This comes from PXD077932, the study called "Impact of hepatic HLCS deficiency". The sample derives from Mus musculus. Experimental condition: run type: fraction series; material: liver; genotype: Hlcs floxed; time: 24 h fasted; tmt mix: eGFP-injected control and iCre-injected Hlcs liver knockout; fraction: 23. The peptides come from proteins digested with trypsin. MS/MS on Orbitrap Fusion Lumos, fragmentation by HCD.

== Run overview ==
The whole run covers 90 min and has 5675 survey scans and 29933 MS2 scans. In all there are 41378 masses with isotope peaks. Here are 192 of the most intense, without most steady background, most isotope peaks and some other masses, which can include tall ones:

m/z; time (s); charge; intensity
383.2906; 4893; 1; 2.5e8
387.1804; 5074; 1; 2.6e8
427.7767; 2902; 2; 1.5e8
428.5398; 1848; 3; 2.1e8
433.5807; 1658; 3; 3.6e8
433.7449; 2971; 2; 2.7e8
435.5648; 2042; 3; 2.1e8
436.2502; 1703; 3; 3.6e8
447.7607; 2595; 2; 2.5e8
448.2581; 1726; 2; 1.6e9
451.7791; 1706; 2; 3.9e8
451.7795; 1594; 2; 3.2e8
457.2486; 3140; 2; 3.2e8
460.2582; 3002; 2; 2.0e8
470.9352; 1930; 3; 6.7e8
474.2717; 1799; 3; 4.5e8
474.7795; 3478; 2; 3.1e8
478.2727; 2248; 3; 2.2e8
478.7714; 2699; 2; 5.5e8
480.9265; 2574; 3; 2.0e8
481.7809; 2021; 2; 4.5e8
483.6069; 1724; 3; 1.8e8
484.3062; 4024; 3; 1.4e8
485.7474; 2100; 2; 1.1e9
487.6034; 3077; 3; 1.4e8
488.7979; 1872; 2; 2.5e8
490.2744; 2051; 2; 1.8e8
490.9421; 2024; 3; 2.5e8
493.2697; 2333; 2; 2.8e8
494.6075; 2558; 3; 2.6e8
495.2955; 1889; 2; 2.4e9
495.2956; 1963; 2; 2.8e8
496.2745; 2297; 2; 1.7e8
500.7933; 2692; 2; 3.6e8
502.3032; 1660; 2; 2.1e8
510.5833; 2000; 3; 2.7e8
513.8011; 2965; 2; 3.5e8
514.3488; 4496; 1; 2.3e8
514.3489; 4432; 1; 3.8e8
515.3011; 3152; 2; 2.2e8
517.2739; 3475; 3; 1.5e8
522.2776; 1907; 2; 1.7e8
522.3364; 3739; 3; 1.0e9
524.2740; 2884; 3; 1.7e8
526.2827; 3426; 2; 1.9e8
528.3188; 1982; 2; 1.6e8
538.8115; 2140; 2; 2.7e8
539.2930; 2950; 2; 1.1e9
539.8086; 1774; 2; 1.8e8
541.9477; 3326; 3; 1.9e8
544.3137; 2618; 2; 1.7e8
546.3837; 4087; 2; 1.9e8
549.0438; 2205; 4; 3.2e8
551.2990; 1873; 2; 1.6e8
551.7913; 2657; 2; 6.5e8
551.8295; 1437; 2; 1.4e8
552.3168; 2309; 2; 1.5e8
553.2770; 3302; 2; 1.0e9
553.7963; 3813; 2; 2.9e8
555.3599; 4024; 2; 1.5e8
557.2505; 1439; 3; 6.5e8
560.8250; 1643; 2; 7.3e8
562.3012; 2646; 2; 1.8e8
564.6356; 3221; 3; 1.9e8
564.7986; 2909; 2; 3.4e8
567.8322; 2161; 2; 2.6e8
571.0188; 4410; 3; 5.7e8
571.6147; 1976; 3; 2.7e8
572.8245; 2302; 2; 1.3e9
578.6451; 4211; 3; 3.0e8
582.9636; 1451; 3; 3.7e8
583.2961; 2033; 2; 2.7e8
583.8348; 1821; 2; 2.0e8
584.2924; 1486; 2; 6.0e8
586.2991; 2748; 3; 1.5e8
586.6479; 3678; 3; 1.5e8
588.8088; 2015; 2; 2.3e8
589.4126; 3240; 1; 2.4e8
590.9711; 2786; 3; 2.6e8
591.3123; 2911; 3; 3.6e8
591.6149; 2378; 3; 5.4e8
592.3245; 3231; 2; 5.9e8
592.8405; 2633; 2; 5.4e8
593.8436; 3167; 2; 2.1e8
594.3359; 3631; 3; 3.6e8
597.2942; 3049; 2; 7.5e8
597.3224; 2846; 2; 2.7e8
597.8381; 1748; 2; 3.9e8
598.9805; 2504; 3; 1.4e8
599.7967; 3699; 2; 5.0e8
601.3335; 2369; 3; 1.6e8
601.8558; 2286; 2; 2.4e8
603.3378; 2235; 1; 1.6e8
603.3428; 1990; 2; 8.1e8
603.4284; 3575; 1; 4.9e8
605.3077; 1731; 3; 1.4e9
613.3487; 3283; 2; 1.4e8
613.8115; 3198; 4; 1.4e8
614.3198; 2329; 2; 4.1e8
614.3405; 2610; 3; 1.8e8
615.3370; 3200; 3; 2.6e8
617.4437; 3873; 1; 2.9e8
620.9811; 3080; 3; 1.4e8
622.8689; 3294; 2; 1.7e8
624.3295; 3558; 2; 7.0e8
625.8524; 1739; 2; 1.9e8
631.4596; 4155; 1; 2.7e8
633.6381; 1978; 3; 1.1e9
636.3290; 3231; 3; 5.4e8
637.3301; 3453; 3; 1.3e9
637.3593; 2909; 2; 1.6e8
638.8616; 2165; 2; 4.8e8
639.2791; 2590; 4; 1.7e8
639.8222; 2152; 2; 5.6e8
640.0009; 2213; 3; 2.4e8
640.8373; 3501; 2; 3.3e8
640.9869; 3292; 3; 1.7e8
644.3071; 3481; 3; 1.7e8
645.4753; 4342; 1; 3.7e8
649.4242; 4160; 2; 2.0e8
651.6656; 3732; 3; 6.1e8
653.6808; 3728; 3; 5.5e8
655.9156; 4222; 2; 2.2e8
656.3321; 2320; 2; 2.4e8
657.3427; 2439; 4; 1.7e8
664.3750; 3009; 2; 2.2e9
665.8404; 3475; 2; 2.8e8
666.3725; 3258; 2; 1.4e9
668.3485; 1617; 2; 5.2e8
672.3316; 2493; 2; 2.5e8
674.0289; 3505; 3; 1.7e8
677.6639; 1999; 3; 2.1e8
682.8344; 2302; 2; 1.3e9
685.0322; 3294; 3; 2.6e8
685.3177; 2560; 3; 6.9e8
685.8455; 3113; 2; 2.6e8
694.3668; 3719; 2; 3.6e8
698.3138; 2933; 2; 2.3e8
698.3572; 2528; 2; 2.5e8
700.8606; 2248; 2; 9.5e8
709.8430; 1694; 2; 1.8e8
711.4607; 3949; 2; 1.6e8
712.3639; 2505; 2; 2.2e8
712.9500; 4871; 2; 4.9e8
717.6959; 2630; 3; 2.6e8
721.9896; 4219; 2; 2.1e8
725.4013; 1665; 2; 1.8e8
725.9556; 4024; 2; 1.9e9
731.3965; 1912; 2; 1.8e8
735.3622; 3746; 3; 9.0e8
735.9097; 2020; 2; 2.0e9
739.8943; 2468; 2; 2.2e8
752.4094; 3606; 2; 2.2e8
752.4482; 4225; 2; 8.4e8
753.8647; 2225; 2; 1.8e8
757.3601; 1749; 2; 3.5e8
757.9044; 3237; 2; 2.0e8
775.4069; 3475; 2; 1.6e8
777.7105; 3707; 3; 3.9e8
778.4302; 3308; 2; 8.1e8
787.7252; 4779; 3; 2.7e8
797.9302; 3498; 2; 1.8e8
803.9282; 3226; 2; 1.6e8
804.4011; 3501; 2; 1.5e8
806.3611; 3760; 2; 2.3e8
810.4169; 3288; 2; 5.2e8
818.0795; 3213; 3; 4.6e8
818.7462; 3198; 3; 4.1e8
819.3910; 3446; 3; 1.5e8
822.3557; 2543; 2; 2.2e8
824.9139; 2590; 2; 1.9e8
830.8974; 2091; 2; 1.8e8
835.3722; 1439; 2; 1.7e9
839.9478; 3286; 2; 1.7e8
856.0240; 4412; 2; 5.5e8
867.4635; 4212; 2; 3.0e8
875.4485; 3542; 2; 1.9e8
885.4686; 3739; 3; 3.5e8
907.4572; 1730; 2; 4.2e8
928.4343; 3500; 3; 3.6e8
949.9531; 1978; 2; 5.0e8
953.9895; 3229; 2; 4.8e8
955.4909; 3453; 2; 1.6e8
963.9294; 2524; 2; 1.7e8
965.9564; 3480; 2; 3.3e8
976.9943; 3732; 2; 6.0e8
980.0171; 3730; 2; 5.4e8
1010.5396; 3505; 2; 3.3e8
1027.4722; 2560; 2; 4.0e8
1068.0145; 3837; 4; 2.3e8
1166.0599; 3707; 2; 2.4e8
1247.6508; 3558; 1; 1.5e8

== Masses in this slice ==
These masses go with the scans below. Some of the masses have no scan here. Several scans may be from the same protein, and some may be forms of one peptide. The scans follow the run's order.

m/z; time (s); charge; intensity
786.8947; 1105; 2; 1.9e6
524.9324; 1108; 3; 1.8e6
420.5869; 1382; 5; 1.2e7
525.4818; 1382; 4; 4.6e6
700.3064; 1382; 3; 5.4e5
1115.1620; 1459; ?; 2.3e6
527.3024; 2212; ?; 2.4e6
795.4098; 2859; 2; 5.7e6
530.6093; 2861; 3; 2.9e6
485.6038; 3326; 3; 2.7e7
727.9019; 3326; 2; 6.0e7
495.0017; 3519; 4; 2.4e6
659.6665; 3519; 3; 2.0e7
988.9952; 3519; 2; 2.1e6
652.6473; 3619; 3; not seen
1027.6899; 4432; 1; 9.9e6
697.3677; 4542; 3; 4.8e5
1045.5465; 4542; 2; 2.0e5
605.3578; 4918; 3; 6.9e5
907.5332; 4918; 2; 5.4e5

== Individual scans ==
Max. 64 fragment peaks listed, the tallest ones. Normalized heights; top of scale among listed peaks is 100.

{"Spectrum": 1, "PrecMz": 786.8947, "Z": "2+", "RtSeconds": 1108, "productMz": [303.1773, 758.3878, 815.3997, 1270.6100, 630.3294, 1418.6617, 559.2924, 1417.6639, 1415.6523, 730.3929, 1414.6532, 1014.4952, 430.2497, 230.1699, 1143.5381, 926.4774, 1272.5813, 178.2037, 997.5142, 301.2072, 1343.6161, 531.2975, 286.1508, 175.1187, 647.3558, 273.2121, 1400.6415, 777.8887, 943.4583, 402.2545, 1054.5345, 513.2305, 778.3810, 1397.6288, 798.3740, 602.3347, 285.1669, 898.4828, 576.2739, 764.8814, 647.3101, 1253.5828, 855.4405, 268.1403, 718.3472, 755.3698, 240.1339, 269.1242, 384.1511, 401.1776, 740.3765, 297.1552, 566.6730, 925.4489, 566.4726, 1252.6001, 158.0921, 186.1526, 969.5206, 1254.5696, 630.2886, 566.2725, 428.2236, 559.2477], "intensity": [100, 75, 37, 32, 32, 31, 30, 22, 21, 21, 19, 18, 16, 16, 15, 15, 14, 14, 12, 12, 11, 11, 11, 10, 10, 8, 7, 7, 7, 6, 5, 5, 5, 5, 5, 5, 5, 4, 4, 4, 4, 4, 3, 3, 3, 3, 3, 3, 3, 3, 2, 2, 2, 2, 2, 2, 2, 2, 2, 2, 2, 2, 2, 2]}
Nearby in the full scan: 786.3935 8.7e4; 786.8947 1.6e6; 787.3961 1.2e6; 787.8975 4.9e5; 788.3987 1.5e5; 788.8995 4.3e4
ID: (+229.16)-AEEAQPAAGTDQR - 0.99
Source protein: RRM domain-containing protein (Hnrnpll, Q3UXJ3)
Assignments:
- y(2), 303.18
- b(5), 758.39
- y(8), 815.40
- b(11), 1270.61
- b(4), 630.33
- b(3), 559.29
- a(5), 730.39
- y(10), 1014.50
- b(2), 430.25
- whole tag, 230.17
- y(11), 1143.54
- b(7), 926.48
- y(12), 1272.58
- b(8), 997.51
- b(1), 301.21
- a(3), 531.30
- y(2)-NH3, 286.15
- y(1), 175.12
- a(1), 273.21
- precursor-H2O^2+, 777.89
- y(9), 943.46
- a(2), 402.25
- b(9), 1054.53
- int PAAGTD, 513.23
- precursor-NH3^2+, 778.38
- y(8)-NH3, 798.37
- a(4), 602.33
- y(2)-H2O, 285.17
- a(7), 898.48
- y(5), 576.27
- y(6), 647.31
- b(11)-NH3, 1253.58
- b(6), 855.44
- y(7), 718.35
- int PAA, 240.13
- y(3)-NH3, 401.18
- b(5)-H2O, 740.38
- int AQP, 297.16
- y(9)-H2O, 925.45
- b(11)-H2O, 1252.60
- y(1)-NH3, 158.09
- a(8), 969.52
- y(12)-H2O, 1254.57
- y(6)-NH3, 630.29
- y(5)-NH3, 559.25

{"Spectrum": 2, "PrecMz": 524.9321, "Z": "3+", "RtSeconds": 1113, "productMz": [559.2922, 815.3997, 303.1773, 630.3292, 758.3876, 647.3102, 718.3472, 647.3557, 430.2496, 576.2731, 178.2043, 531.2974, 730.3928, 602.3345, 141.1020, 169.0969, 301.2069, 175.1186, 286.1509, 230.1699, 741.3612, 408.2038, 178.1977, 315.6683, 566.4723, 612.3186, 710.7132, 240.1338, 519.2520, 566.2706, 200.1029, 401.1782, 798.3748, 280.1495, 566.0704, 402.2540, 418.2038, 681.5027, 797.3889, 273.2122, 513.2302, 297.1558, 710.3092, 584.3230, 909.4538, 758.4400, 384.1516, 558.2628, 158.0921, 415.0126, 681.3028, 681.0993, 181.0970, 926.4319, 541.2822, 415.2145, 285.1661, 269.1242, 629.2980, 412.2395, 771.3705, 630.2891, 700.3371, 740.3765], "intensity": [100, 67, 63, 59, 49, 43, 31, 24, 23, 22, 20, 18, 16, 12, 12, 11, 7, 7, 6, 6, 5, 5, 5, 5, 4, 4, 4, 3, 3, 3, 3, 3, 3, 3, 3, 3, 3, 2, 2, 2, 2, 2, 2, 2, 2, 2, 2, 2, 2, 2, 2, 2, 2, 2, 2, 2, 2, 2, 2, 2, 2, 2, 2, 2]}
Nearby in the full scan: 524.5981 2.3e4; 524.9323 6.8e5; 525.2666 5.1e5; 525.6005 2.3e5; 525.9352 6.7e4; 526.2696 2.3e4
Same neutral mass as scan 1, in a different charge state and at about the same time. The peaks in common include that scan's b(4), b(5), y(1), y(2), y(5), y(6), y(7) and y(8).
ID: (+229.16)-AEEAQPAAGTDQR - 0.99
Source protein: RRM domain-containing protein (Hnrnpll, Q3UXJ3)
Assignments:
- b(3), 559.29
- y(8), 815.40
- y(2), 303.18
- b(4), 630.33
- b(5), 758.39
- y(6), 647.31
- y(7), 718.35
- b(2), 430.25
- y(5), 576.27
- a(3), 531.30
- a(5), 730.39
- a(4), 602.33
- int PA-CO, 141.10
- int PA, 169.10
- b(1), 301.21
- y(1), 175.12
- y(2)-NH3, 286.15
- whole tag, 230.17
- b(5)-NH3, 741.36
- y(8)^2+, 408.20
- b(4)-H2O, 612.32
- int PAA, 240.13
- y(4), 519.25
- int AQ, 200.10
- y(3)-NH3, 401.18
- y(8)-NH3, 798.37
- a(2), 402.25
- y(3), 418.20
- y(8)-H2O, 797.39
- a(1), 273.21
- int PAAGTD, 513.23
- int AQP, 297.16
- b(7)-NH3, 909.45
- y(5)-H2O, 558.26
- y(1)-NH3, 158.09
- y(9)-NH3, 926.43
- b(3)-H2O, 541.28
- y(2)-H2O, 285.17
- y(6)-H2O, 629.30
- b(2)-H2O, 412.24
- y(6)-NH3, 630.29
- y(7)-H2O, 700.34
- b(5)-H2O, 740.38

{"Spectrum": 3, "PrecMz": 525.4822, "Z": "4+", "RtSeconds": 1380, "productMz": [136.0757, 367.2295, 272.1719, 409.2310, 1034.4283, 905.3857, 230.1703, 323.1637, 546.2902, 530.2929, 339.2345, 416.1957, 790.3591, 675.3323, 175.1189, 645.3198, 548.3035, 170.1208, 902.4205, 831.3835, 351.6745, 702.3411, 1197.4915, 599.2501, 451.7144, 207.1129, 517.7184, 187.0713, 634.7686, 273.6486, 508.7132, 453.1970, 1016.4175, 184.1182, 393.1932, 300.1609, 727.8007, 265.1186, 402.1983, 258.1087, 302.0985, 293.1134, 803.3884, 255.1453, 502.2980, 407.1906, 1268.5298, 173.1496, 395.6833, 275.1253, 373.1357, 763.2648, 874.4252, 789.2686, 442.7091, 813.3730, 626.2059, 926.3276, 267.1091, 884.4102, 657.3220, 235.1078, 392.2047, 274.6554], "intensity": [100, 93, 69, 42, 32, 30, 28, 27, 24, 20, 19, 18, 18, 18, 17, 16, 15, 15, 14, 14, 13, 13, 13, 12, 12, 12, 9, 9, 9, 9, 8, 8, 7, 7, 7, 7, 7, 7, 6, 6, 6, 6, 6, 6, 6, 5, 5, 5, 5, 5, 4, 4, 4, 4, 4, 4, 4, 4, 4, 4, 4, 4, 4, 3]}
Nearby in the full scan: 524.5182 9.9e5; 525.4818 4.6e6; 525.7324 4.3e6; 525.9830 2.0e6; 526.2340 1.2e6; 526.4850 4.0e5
ID: (+229.16)-HYN(+0.98)GEAYEDDEHHPR - 0.99
Source protein: DnaJ homolog subfamily A member 1 (Dnaja1, P63037)
Assignments:
- Y immonium, 136.08
- b(1), 367.23
- y(2), 272.17
- y(3), 409.23
- y(8), 1034.43
- y(7), 905.39
- whole tag, 230.17
- b(3)^2+, 323.16
- y(4), 546.29
- b(2), 530.29
- a(1), 339.23
- b(5)^2+, 416.20
- y(6), 790.36
- y(5), 675.33
- y(1), 175.12
- b(3), 645.32
- b(6), 902.42
- b(5), 831.38
- b(4)^2+, 351.67
- b(4), 702.34
- y(9), 1197.49
- y(9)^2+, 599.25
- b(6)^2+, 451.71
- int AY-CO, 207.11
- y(8)^2+, 517.72
- int GE, 187.07
- y(10)^2+, 634.77
- y(4)^2+, 273.65
- y(8)-H2O^2+, 508.71
- y(7)^2+, 453.20
- y(8)-H2O, 1016.42
- b(1)^2+, 184.12
- y(12)^2+, 727.80
- int YE-CO, 265.12
- int GEA, 258.11
- int N(+0.98)GE, 302.10
- int YE, 293.11
- a(5), 803.39
- y(2)-NH3, 255.15
- a(2), 502.30
- b(5)-H2O^2+, 407.19
- y(10), 1268.53
- y(6)^2+, 395.68
- int HH, 275.13
- int N(+0.98)GEA, 373.14
- a(6), 874.43
- b(6)-H2O^2+, 442.71
- b(5)-H2O, 813.37
- int EH, 267.11
- b(6)-H2O, 884.41
- y(5)-H2O, 657.32
- int AY, 235.11
- y(3)-NH3, 392.20

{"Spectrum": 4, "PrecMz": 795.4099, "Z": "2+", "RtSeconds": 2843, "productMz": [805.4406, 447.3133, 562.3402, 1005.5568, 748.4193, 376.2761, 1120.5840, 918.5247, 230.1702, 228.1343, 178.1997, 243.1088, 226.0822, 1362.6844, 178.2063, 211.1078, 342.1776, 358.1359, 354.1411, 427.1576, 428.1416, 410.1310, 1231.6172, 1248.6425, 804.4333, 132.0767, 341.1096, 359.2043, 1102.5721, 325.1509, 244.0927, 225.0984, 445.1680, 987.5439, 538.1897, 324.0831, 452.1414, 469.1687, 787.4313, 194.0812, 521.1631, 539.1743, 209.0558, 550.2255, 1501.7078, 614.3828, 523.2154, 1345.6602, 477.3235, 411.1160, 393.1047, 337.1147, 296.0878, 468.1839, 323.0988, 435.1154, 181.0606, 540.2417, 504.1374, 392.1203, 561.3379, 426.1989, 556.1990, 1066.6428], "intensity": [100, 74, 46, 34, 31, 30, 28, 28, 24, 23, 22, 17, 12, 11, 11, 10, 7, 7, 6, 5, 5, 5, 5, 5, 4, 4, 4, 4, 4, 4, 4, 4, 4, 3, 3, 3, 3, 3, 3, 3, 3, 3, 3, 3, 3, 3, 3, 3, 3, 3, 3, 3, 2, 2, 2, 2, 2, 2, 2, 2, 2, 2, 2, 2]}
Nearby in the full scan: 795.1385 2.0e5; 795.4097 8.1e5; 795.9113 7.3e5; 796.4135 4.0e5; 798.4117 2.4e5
ID: VQNQDSLGWDAK(+229.16) - 0.99
Source protein: Iron-sulfur clusters transporter ABCB7, mitochondrial (Abcb7, Q61102)
Assignments:
- y(5), 805.44
- y(2), 447.31
- y(3), 562.34
- y(7), 1005.56
- y(4), 748.42
- y(1), 376.28
- y(8), 1120.58
- y(6), 918.52
- whole tag, 230.17
- b(2), 228.13
- int QN, 243.11
- y(10), 1362.68
- b(2)-NH3, 211.11
- b(3), 342.18
- int NQD, 358.14
- y(9)-NH3, 1231.62
- y(9), 1248.64
- y(8)-H2O, 1102.57
- b(3)-NH3, 325.15
- int QD, 244.09
- int NQDS, 445.17
- y(7)-H2O, 987.54
- y(5)-H2O, 787.43
- y(10)-NH3, 1345.66

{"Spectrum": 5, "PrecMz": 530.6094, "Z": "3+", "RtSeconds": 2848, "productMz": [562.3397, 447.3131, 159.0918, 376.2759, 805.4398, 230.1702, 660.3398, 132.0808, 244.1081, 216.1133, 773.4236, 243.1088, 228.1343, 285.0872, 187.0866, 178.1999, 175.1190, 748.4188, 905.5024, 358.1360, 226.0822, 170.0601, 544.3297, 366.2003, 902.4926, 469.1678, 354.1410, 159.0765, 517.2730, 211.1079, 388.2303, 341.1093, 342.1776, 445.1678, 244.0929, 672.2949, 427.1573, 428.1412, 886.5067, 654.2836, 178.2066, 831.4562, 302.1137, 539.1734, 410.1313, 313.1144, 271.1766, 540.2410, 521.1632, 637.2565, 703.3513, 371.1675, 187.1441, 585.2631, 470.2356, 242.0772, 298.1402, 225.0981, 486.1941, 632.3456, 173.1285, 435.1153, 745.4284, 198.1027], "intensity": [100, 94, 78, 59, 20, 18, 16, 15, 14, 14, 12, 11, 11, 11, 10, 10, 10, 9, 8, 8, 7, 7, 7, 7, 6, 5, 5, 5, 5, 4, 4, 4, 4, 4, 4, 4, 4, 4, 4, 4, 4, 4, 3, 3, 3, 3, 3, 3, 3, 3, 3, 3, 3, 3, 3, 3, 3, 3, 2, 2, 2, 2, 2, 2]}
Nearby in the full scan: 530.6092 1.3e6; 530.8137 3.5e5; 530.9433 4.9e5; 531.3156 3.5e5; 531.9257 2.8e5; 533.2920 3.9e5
Same neutral mass as scan 4, in a different charge state and at about the same time. The peaks in common include scan 4's b(2), b(3), y(1), y(2), y(3), y(4) and y(5).
ID: VQNQDSLGWDAK(+229.16) - 0.99
Source protein: Iron-sulfur clusters transporter ABCB7, mitochondrial (Abcb7, Q61102)
Assignments:
- y(3), 562.34
- y(2), 447.31
- W immonium, 159.09
- y(1), 376.28
- y(5), 805.44
- whole tag, 230.17
- int GW, 244.11
- int GW-CO, 216.11
- int QN, 243.11
- b(2), 228.13
- y(4), 748.42
- int NQD, 358.14
- y(3)-H2O, 544.33
- y(4)-NH3^2+, 366.20
- b(2)-NH3, 211.11
- b(3), 342.18
- int NQDS, 445.17
- int QD, 244.09
- b(6), 672.29
- b(6)-H2O, 654.28
- int WD, 302.11
- int QNQ, 371.17
- b(5), 585.26
- b(4), 470.24
- int QNQD, 486.19

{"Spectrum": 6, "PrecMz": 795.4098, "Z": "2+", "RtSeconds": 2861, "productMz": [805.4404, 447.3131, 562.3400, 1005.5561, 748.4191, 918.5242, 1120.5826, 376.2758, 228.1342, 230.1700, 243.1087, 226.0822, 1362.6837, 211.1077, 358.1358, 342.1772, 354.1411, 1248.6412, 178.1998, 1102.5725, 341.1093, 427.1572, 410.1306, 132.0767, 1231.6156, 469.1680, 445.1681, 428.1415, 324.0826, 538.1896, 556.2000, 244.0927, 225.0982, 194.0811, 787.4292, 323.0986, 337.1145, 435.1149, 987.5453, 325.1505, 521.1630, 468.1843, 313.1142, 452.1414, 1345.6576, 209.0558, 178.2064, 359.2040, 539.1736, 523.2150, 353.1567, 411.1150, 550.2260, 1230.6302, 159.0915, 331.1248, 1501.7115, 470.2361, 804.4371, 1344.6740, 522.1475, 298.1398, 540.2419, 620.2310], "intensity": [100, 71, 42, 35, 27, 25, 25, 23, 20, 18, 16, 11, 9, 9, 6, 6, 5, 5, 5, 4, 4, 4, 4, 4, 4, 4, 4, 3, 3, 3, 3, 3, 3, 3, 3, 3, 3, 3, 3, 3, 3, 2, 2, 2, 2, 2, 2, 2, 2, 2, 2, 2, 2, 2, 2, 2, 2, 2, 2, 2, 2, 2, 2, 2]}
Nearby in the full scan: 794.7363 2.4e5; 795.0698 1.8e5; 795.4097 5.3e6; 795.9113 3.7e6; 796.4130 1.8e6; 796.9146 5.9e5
The same precursor as scan 4 and at about the same time. Recurring here: that scan's y(3), y(4), y(5), y(6), y(7), y(8), y(9) and y(10).
ID: VQNQDSLGWDAK(+229.16) - 0.99
Source protein: Iron-sulfur clusters transporter ABCB7, mitochondrial (Abcb7, Q61102)
Assignments:
- y(5), 805.44
- y(2), 447.31
- y(3), 562.34
- y(7), 1005.56
- y(4), 748.42
- y(6), 918.52
- y(8), 1120.58
- y(1), 376.28
- b(2), 228.13
- whole tag, 230.17
- int QN, 243.11
- y(10), 1362.68
- b(2)-NH3, 211.11
- int NQD, 358.14
- b(3), 342.18
- y(9), 1248.64
- y(8)-H2O, 1102.57
- y(9)-NH3, 1231.62
- int NQDS, 445.17
- int QD, 244.09
- y(5)-H2O, 787.43
- y(7)-H2O, 987.55
- b(3)-NH3, 325.15
- int QDS-H2O, 313.11
- y(10)-NH3, 1345.66
- y(9)-H2O, 1230.63
- W immonium, 159.09
- int QDS, 331.12
- b(4), 470.24
- y(10)-H2O, 1344.67

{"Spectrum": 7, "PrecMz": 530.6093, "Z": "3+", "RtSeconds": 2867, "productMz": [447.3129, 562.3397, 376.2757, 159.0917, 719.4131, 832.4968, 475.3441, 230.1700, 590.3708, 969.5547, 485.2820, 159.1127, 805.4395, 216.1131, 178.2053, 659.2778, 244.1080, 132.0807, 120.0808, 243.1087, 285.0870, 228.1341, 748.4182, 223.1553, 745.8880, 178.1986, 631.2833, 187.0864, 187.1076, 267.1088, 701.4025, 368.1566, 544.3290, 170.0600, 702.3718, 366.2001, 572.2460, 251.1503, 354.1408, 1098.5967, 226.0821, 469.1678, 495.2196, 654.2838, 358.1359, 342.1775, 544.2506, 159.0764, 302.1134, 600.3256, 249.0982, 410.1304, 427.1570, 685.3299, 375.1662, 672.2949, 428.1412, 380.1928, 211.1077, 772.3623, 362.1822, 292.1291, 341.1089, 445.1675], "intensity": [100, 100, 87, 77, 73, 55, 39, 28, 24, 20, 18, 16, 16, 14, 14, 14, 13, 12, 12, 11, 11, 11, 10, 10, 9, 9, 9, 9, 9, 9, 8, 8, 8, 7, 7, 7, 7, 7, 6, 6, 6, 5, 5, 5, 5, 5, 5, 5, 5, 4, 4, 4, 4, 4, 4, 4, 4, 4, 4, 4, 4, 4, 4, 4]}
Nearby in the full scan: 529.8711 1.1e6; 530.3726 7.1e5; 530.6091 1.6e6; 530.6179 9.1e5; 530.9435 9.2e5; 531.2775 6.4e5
Same precursor as scan 5 and at about the same time. Shared peaks include scan 5's b(2), b(3), b(6), y(1), y(2), y(3), y(4) and y(5).
ID: VQNQDSLGWDAK(+229.16) - 0.99
Source protein: Iron-sulfur clusters transporter ABCB7, mitochondrial (Abcb7, Q61102)
Assignments:
- y(2), 447.31
- y(3), 562.34
- y(1), 376.28
- W immonium, 159.09
- whole tag, 230.17
- y(5), 805.44
- int GW-CO, 216.11
- int GW, 244.11
- int QN, 243.11
- b(2), 228.13
- y(4), 748.42
- y(3)-H2O, 544.33
- y(4)-NH3^2+, 366.20
- b(6)-H2O, 654.28
- int NQD, 358.14
- b(3), 342.18
- int WD, 302.11
- b(6), 672.29
- b(2)-NH3, 211.11
- int NQDS, 445.17

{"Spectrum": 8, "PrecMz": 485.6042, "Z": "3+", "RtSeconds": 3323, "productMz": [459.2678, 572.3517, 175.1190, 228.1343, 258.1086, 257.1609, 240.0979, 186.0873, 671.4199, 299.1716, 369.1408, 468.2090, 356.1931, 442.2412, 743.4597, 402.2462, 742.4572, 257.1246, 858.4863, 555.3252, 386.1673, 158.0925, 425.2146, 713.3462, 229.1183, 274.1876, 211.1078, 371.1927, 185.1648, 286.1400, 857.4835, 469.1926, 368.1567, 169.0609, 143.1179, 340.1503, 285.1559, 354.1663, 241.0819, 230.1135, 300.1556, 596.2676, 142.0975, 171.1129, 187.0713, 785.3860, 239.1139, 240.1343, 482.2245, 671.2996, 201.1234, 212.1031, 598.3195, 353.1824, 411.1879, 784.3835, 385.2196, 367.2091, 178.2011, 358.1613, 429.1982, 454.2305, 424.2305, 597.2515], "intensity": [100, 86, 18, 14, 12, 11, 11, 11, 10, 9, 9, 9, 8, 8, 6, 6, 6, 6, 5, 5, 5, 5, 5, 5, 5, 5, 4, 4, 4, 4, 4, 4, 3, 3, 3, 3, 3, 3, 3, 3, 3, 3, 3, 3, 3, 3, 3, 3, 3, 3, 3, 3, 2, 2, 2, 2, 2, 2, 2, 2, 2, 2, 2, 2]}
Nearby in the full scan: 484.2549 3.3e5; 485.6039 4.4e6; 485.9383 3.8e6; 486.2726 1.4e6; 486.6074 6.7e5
ID: VQQEIDAVIGQVR - 0.99
Source protein: Cytochrome P450 2D10 (Cyp2d10, P24456)
Assignments:
- y(4), 459.27
- y(5), 572.35
- y(1), 175.12
- b(2), 228.13
- int QE, 258.11
- y(2)-NH3, 257.16
- int QE-H2O, 240.10
- int GQ, 186.09
- y(6), 671.42
- int IGQ, 299.17
- b(4)-NH3, 468.21
- b(3), 356.19
- y(4)-NH3, 442.24
- y(3), 402.25
- y(7), 742.46
- int QQ, 257.12
- y(5)-NH3, 555.33
- int QQE, 386.17
- y(1)-NH3, 158.09
- b(6), 713.35
- int ID, 229.12
- y(2), 274.19
- b(2)-NH3, 211.11
- int QEI, 371.19
- int DAV, 286.14
- y(8), 857.48
- int QQE-H2O, 368.16
- int AV-CO, 143.12
- int EID-H2O, 340.15
- int GQV, 285.16
- int QE-CO, 230.11
- int IDA, 300.16
- int AV, 171.11
- int DA, 187.07
- int ID-CO, 201.12
- b(5), 598.32
- int QEI-H2O, 353.18
- b(7), 784.38
- y(3)-NH3, 385.22
- y(10)^3+, 367.21
- int EID, 358.16
- int EIDA, 429.20

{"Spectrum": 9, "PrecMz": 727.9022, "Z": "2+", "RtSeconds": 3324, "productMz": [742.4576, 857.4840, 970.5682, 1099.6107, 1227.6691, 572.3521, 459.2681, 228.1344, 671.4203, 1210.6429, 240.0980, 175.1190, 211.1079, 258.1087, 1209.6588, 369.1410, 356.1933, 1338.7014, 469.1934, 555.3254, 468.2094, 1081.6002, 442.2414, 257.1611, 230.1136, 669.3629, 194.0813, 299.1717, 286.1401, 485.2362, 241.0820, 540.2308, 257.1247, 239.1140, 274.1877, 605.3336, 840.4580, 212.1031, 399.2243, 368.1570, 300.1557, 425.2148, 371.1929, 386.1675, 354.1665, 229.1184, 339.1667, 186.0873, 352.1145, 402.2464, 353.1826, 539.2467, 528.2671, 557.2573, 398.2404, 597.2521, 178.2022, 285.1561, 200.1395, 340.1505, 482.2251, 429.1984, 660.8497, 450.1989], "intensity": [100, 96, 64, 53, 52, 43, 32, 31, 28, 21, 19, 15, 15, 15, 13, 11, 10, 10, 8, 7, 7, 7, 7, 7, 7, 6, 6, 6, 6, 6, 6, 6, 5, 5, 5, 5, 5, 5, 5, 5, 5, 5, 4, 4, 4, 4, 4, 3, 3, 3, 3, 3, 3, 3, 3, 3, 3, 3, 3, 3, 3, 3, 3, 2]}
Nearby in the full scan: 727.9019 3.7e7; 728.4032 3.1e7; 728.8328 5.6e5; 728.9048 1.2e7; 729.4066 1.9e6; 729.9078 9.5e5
The same neutral mass as scan 8, at another charge and at about the same time. The peaks in common include that scan's y(1), y(2), y(3), y(4), y(5), y(6), y(7) and y(8).
ID: VQQEIDAVIGQVR - 0.99
Source protein: Cytochrome P450 2D10 (Cyp2d10, P24456)
Assignments:
- y(7), 742.46
- y(8), 857.48
- y(9), 970.57
- y(10), 1099.61
- y(11), 1227.67
- y(5), 572.35
- y(4), 459.27
- b(2), 228.13
- y(6), 671.42
- y(11)-NH3, 1210.64
- int QE-H2O, 240.10
- y(1), 175.12
- b(2)-NH3, 211.11
- int QE, 258.11
- y(11)-H2O, 1209.66
- b(3), 356.19
- y(12)-NH3, 1338.70
- y(5)-NH3, 555.33
- b(4)-NH3, 468.21
- y(10)-H2O, 1081.60
- y(4)-NH3, 442.24
- y(2)-NH3, 257.16
- int QE-CO, 230.11
- y(12)-H2O^2+, 669.36
- int IGQ, 299.17
- int DAV, 286.14
- b(4), 485.24
- int QQ, 257.12
- y(2), 274.19
- y(11)-H2O^2+, 605.33
- y(8)-NH3, 840.46
- int IDAV, 399.22
- int QQE-H2O, 368.16
- int IDA, 300.16
- int QEI, 371.19
- int QQE, 386.17
- int ID, 229.12
- b(3)-NH3, 339.17
- int GQ, 186.09
- y(3), 402.25
- int QEI-H2O, 353.18
- int VIGQ, 398.24
- int GQV, 285.16
- a(2), 200.14
- int EIDA, 429.20

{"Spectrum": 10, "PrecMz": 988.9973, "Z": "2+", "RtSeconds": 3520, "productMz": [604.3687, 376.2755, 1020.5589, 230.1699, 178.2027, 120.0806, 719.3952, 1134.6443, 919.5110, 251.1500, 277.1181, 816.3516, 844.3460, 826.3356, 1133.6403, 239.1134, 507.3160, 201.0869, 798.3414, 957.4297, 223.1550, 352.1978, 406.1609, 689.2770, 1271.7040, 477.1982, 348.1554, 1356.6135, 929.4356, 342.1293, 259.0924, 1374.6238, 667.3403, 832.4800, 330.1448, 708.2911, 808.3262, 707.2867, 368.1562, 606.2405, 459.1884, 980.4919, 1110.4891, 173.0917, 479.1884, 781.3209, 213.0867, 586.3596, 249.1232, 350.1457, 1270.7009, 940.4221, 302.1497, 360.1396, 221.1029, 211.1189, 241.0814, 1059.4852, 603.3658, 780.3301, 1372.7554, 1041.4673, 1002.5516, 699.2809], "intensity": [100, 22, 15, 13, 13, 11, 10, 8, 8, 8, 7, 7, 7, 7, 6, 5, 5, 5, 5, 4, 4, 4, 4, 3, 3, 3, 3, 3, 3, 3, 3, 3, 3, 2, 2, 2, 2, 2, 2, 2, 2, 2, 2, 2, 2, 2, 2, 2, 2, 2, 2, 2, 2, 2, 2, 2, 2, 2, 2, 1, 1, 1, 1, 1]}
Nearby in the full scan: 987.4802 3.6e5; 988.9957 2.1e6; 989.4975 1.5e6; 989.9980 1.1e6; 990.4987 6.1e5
ID: EAFEETHLTSLDPMK(+229.16) - 0.99
Source protein: Pyridoxine-5'-phosphate oxidase (Pnpo, Q91XF0)
Assignments:
- y(3), 604.37
- y(1), 376.28
- y(7), 1020.56
- whole tag, 230.17
- F immonium, 120.08
- y(4), 719.40
- y(8) 13C, 1134.64
- y(6), 919.51
- int HL, 251.15
- int FE, 277.12
- a(7), 816.35
- b(7), 844.35
- b(7)-H2O, 826.34
- y(8), 1133.64
- int TH, 239.11
- y(2), 507.32
- b(2), 201.09
- b(8), 957.43
- int HL-CO, 223.16
- int THL, 352.20
- int FEE, 406.16
- b(6)-H2O, 689.28
- b(4), 477.20
- b(3), 348.16
- a(8), 929.44
- int EET-H2O, 342.13
- int EE, 259.09
- y(5), 832.48
- b(3)-H2O, 330.14
- b(6), 707.29
- int ETH, 368.16
- b(5), 606.24
- b(4)-H2O, 459.19
- a(2), 173.09
- int DP, 213.09
- y(3)-H2O, 586.36
- int FE-CO, 249.12
- int ETH-H2O, 350.15
- y(9), 1270.70
- int EET, 360.14
- int TH-H2O, 221.10
- int TH-CO, 211.12
- int EE-H2O, 241.08
- y(7)-H2O, 1002.55

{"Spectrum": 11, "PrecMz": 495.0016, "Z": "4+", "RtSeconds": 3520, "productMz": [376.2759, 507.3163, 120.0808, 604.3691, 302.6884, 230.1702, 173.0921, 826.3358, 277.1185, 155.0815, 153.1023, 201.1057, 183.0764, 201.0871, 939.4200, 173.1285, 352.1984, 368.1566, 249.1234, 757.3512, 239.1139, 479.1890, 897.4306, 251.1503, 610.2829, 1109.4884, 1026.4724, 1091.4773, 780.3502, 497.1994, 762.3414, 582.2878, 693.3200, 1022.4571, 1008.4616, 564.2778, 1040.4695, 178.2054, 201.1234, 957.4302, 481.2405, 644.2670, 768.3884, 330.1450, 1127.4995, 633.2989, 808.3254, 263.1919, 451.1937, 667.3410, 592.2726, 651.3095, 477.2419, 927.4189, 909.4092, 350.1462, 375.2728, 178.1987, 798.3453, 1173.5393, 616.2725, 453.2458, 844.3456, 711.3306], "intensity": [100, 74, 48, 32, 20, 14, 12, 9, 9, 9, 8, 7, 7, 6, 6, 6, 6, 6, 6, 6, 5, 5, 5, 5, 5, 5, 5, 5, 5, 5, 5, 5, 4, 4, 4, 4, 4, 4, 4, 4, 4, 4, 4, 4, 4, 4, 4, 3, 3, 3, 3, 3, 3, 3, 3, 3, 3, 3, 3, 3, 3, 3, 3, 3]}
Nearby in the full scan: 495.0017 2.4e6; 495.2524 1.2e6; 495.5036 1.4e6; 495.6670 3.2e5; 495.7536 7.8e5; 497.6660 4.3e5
Same neutral mass as scan 10, in a different charge state and at about the same time. The peaks in common include that scan's b(2), b(7), b(8), y(1), y(2) and y(3).
ID: EAFEETHLTSLDPMK(+229.16) - 0.90
Source protein: Pyridoxine-5'-phosphate oxidase (Pnpo, Q91XF0)
Assignments:
- y(1), 376.28
- y(2), 507.32
- F immonium, 120.08
- y(3), 604.37
- y(3)^2+, 302.69
- whole tag, 230.17
- a(2), 173.09
- b(7)-H2O, 826.34
- int FE, 277.12
- b(2)-H2O, 183.08
- b(2), 201.09
- b(8)-H2O, 939.42
- int SL-CO, 173.13
- int THL, 352.20
- int ETH, 368.16
- int FE-CO, 249.12
- int TH, 239.11
- int HL, 251.15
- int EETH, 497.20
- b(9)-H2O, 1040.47
- int SL, 201.12
- b(8), 957.43
- int ETHL, 481.24
- b(3)-H2O, 330.15
- b(10)-H2O, 1127.50
- int ETH-H2O, 350.15
- int THLT, 453.25
- b(7), 844.35

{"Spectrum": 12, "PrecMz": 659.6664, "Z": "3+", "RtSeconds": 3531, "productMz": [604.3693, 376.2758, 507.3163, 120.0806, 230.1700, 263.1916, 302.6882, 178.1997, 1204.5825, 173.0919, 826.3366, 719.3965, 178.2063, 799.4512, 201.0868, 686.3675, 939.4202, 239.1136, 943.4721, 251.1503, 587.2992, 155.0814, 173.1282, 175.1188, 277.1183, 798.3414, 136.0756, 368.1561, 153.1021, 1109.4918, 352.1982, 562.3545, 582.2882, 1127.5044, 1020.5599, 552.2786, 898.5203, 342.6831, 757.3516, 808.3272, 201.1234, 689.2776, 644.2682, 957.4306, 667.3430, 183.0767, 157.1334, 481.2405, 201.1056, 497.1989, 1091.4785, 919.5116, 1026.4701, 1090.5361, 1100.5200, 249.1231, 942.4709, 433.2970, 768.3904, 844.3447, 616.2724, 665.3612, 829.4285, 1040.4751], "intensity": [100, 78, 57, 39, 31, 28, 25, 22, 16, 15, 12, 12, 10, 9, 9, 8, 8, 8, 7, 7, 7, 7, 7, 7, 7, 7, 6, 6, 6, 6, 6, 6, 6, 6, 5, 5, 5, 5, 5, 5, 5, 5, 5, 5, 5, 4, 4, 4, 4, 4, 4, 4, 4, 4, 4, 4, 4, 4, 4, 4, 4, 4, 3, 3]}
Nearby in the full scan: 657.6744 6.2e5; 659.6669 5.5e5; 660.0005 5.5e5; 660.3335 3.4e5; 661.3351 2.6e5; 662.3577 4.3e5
The same neutral mass as scan 11, at another charge and at about the same time. Recurring here: that scan's b(2), b(7), b(8), y(1), y(2), y(3) and y(3)^2+.
ID: EAFEETHLTSLDPMK(+229.16) - 0.99
Source protein: Pyridoxine-5'-phosphate oxidase (Pnpo, Q91XF0)
Assignments:
- y(3), 604.37
- y(1), 376.28
- y(2), 507.32
- F immonium, 120.08
- whole tag, 230.17
- y(3)^2+, 302.69
- a(2), 173.09
- b(7)-H2O, 826.34
- y(4), 719.40
- b(2), 201.09
- b(8)-H2O, 939.42
- int TH, 239.11
- int HL, 251.15
- int SL-CO, 173.13
- int FE, 277.12
- int ETH, 368.16
- int THL, 352.20
- b(10)-H2O, 1127.50
- y(7), 1020.56
- int SL, 201.12
- b(6)-H2O, 689.28
- b(8), 957.43
- b(2)-H2O, 183.08
- int ETHL, 481.24
- int EETH, 497.20
- y(6), 919.51
- int FE-CO, 249.12
- b(7), 844.34
- b(9)-H2O, 1040.48

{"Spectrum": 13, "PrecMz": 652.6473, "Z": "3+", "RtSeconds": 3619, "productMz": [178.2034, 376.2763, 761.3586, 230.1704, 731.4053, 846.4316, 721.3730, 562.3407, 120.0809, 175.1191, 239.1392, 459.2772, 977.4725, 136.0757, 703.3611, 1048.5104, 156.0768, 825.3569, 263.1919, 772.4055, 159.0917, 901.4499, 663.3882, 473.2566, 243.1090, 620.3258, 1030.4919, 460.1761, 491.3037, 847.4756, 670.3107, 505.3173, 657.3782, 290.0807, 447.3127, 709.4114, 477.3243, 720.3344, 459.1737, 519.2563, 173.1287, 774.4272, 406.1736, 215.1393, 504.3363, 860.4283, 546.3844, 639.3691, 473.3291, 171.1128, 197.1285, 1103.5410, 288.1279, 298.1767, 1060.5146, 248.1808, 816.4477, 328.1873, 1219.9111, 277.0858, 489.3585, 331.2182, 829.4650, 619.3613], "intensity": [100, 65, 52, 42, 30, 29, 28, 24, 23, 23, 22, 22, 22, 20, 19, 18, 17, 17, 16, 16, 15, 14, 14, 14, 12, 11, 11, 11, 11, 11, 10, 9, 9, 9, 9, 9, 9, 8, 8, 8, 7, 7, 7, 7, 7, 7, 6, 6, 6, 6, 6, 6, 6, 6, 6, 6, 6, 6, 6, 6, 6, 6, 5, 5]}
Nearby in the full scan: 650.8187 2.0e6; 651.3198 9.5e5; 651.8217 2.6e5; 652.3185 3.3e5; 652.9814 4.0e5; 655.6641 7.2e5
ID: (+229.16)-TQPTDEEM(+15.99)LFIYSH - 0.99
Source protein: Acyl-CoA-binding protein (Dbi, P31786)
Assignments:
- whole tag, 230.17
- F immonium, 120.08
- b(2), 459.28
- Y immonium, 136.08
- y(1), 156.08
- b(5), 772.41
- b(6), 901.45
- y(2), 243.11
- b(7), 1030.49
- b(4), 657.38
- y(4), 519.26
- y(3), 406.17
- b(4)-H2O, 639.37
- b(1), 331.22

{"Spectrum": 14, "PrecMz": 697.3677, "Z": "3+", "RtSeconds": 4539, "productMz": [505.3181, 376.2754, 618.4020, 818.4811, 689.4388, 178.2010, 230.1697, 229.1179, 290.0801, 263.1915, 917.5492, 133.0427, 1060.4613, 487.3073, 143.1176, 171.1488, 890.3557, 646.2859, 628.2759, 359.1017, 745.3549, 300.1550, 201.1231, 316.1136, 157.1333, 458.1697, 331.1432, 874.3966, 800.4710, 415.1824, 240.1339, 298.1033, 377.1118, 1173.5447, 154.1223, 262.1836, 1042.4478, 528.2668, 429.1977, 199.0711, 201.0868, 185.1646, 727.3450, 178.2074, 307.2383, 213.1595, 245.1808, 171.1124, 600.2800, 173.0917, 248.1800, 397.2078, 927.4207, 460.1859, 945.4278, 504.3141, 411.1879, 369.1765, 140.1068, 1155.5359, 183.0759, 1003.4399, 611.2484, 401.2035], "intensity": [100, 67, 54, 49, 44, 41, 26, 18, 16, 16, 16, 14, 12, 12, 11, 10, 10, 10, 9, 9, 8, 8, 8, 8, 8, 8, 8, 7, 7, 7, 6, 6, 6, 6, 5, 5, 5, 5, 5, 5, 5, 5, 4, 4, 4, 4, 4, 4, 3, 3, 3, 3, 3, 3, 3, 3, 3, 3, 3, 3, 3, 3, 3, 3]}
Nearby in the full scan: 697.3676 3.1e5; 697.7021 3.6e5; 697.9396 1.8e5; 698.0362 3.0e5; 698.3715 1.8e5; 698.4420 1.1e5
ID: GLC(+57.02)ESVVEADLVEALEK(+229.16) - 0.99
Source protein: RRM domain-containing protein (Hnrnpll, Q3UXJ3)
Assignments:
- y(2), 505.32
- y(1), 376.28
- y(3), 618.40
- y(5), 818.48
- y(4), 689.44
- whole tag, 230.17
- int VE, 229.12
- int C(+57.02)E, 290.08
- y(6), 917.55
- C(cam) immonium, 133.04
- b(10), 1060.46
- y(2)-H2O, 487.31
- a(2), 143.12
- b(6), 646.29
- b(6)-H2O, 628.28
- int C(+57.02)ES-H2O, 359.10
- b(7), 745.35
- int VEA, 300.16
- int VE-CO, 201.12
- int EAD, 316.11
- b(3), 331.14
- b(8), 874.40
- y(5)-H2O, 800.47
- int VEAD, 415.18
- int EAD-H2O, 298.10
- int C(+57.02)ES, 377.11
- b(11), 1173.54
- b(10)-H2O, 1042.45
- int EADL, 429.20
- int EA, 201.09
- int LV-CO, 185.16
- b(7)-H2O, 727.35
- int LV, 213.16
- b(2), 171.11
- int EA-CO, 173.09
- b(9)-H2O, 927.42
- b(4), 460.19
- b(9), 945.43
- b(11)-H2O, 1155.54
- int EA-H2O, 183.08

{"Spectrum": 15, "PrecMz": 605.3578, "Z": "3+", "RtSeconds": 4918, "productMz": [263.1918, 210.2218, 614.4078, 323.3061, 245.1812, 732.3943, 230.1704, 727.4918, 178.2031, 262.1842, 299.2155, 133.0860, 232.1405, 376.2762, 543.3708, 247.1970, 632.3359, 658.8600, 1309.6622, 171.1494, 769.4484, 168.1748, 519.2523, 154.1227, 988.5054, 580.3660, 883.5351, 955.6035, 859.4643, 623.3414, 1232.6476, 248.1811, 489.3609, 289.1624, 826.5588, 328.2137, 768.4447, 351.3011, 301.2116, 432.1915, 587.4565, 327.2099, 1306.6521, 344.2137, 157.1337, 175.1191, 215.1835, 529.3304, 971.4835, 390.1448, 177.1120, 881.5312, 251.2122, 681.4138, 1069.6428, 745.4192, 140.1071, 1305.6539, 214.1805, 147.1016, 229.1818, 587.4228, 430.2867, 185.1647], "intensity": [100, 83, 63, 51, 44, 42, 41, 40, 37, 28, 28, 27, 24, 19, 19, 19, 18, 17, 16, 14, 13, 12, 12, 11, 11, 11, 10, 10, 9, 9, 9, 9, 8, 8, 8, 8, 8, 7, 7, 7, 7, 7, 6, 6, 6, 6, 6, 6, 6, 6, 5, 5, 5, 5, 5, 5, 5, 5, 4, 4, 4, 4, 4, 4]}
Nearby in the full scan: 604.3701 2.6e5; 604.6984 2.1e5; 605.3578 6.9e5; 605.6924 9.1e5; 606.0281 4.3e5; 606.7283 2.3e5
ID: (+229.16)-SLLAIVENLLTENR - 0.99
Source protein: Cytochrome P450 2D10 (Cyp2d10, P24456)
Assignments:
- b(4), 614.41
- whole tag, 230.17
- b(5), 727.49
- b(3), 543.37
- y(5), 632.34
- y(4), 519.25
- y(8), 988.51
- b(7), 955.60
- y(7), 859.46
- y(2), 289.16
- b(6), 826.56
- y(1), 175.12
- y(8)-NH3, 971.48
- b(8), 1069.64
- y(6), 745.42
- b(2), 430.29

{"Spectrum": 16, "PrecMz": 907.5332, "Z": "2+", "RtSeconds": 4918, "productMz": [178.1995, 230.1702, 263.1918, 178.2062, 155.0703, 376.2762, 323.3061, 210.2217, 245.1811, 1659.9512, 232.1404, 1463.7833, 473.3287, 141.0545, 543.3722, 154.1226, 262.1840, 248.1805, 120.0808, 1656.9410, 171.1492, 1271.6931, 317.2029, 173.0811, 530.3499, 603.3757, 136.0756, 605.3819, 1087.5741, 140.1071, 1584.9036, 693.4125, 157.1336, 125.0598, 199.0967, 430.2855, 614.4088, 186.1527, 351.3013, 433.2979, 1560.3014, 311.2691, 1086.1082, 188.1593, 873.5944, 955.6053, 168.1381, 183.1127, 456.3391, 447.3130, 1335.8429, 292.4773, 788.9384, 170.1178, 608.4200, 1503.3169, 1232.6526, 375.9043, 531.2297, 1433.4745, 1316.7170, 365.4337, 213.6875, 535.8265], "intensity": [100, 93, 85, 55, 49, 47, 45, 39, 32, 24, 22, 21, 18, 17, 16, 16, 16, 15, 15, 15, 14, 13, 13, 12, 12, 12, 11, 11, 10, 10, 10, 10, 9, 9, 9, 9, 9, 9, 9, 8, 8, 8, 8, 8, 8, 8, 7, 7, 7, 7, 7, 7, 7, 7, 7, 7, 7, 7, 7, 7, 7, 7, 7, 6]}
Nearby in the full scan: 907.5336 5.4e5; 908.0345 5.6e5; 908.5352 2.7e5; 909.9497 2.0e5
Same neutral mass as scan 15, at another charge and at about the same time. The peaks in common include that scan's b(2), b(3), b(4) and b(7).
ID: (+229.16)-SLLAIVENLLTENR - 0.90
Source protein: Cytochrome P450 2D10 (Cyp2d10, P24456)
Assignments:
- whole tag, 230.17
- b(3), 543.37
- y(11), 1271.69
- b(1), 317.20
- y(9), 1087.57
- b(2), 430.29
- b(4), 614.41
- b(7), 955.61

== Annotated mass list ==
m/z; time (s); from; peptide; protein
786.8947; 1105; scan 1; (+229.16)-AEEAQPAAGTDQR; Hnrnpll
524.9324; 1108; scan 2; (+229.16)-AEEAQPAAGTDQR; Hnrnpll
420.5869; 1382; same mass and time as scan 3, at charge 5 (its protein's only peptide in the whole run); (+229.16)-HYN(+0.98)GEAYEDDEHHPR; Dnaja1 (rests on one peptide)
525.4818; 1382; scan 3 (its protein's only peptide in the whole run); (+229.16)-HYN(+0.98)GEAYEDDEHHPR; Dnaja1 (rests on one peptide)
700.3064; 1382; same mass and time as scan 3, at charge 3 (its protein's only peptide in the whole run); (+229.16)-HYN(+0.98)GEAYEDDEHHPR; Dnaja1 (rests on one peptide)
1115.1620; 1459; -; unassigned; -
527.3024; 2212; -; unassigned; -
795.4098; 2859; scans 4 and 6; VQNQDSLGWDAK(+229.16); Abcb7
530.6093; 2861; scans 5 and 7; VQNQDSLGWDAK(+229.16); Abcb7
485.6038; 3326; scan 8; VQQEIDAVIGQVR; Cyp2d10
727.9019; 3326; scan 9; VQQEIDAVIGQVR; Cyp2d10
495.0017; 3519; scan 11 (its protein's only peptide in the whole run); EAFEETHLTSLDPMK(+229.16); Pnpo (rests on one peptide)
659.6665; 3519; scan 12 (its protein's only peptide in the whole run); EAFEETHLTSLDPMK(+229.16); Pnpo (rests on one peptide)
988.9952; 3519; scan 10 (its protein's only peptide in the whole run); EAFEETHLTSLDPMK(+229.16); Pnpo (rests on one peptide)
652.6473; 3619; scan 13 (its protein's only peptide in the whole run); (+229.16)-TQPTDEEM(+15.99)LFIYSH; Dbi (rests on one peptide)
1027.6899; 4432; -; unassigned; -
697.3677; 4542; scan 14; GLC(+57.02)ESVVEADLVEALEK(+229.16); Hnrnpll
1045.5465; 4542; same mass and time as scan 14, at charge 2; GLC(+57.02)ESVVEADLVEALEK(+229.16); Hnrnpll
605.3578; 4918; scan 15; (+229.16)-SLLAIVENLLTENR; Cyp2d10
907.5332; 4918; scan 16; (+229.16)-SLLAIVENLLTENR; Cyp2d10

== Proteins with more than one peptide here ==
- Scans 1, 2 and 14: 2 peptides of RRM domain-containing protein (Hnrnpll, Q3UXJ3). These scans cover residues 66-78 and 223-239 of its 244 residues.
- Scans 8, 9, 15 and 16: 2 peptides of Cytochrome P450 2D10 (Cyp2d10, P24456). These scans cover residues 249-262 and 334-346 of its 504 residues.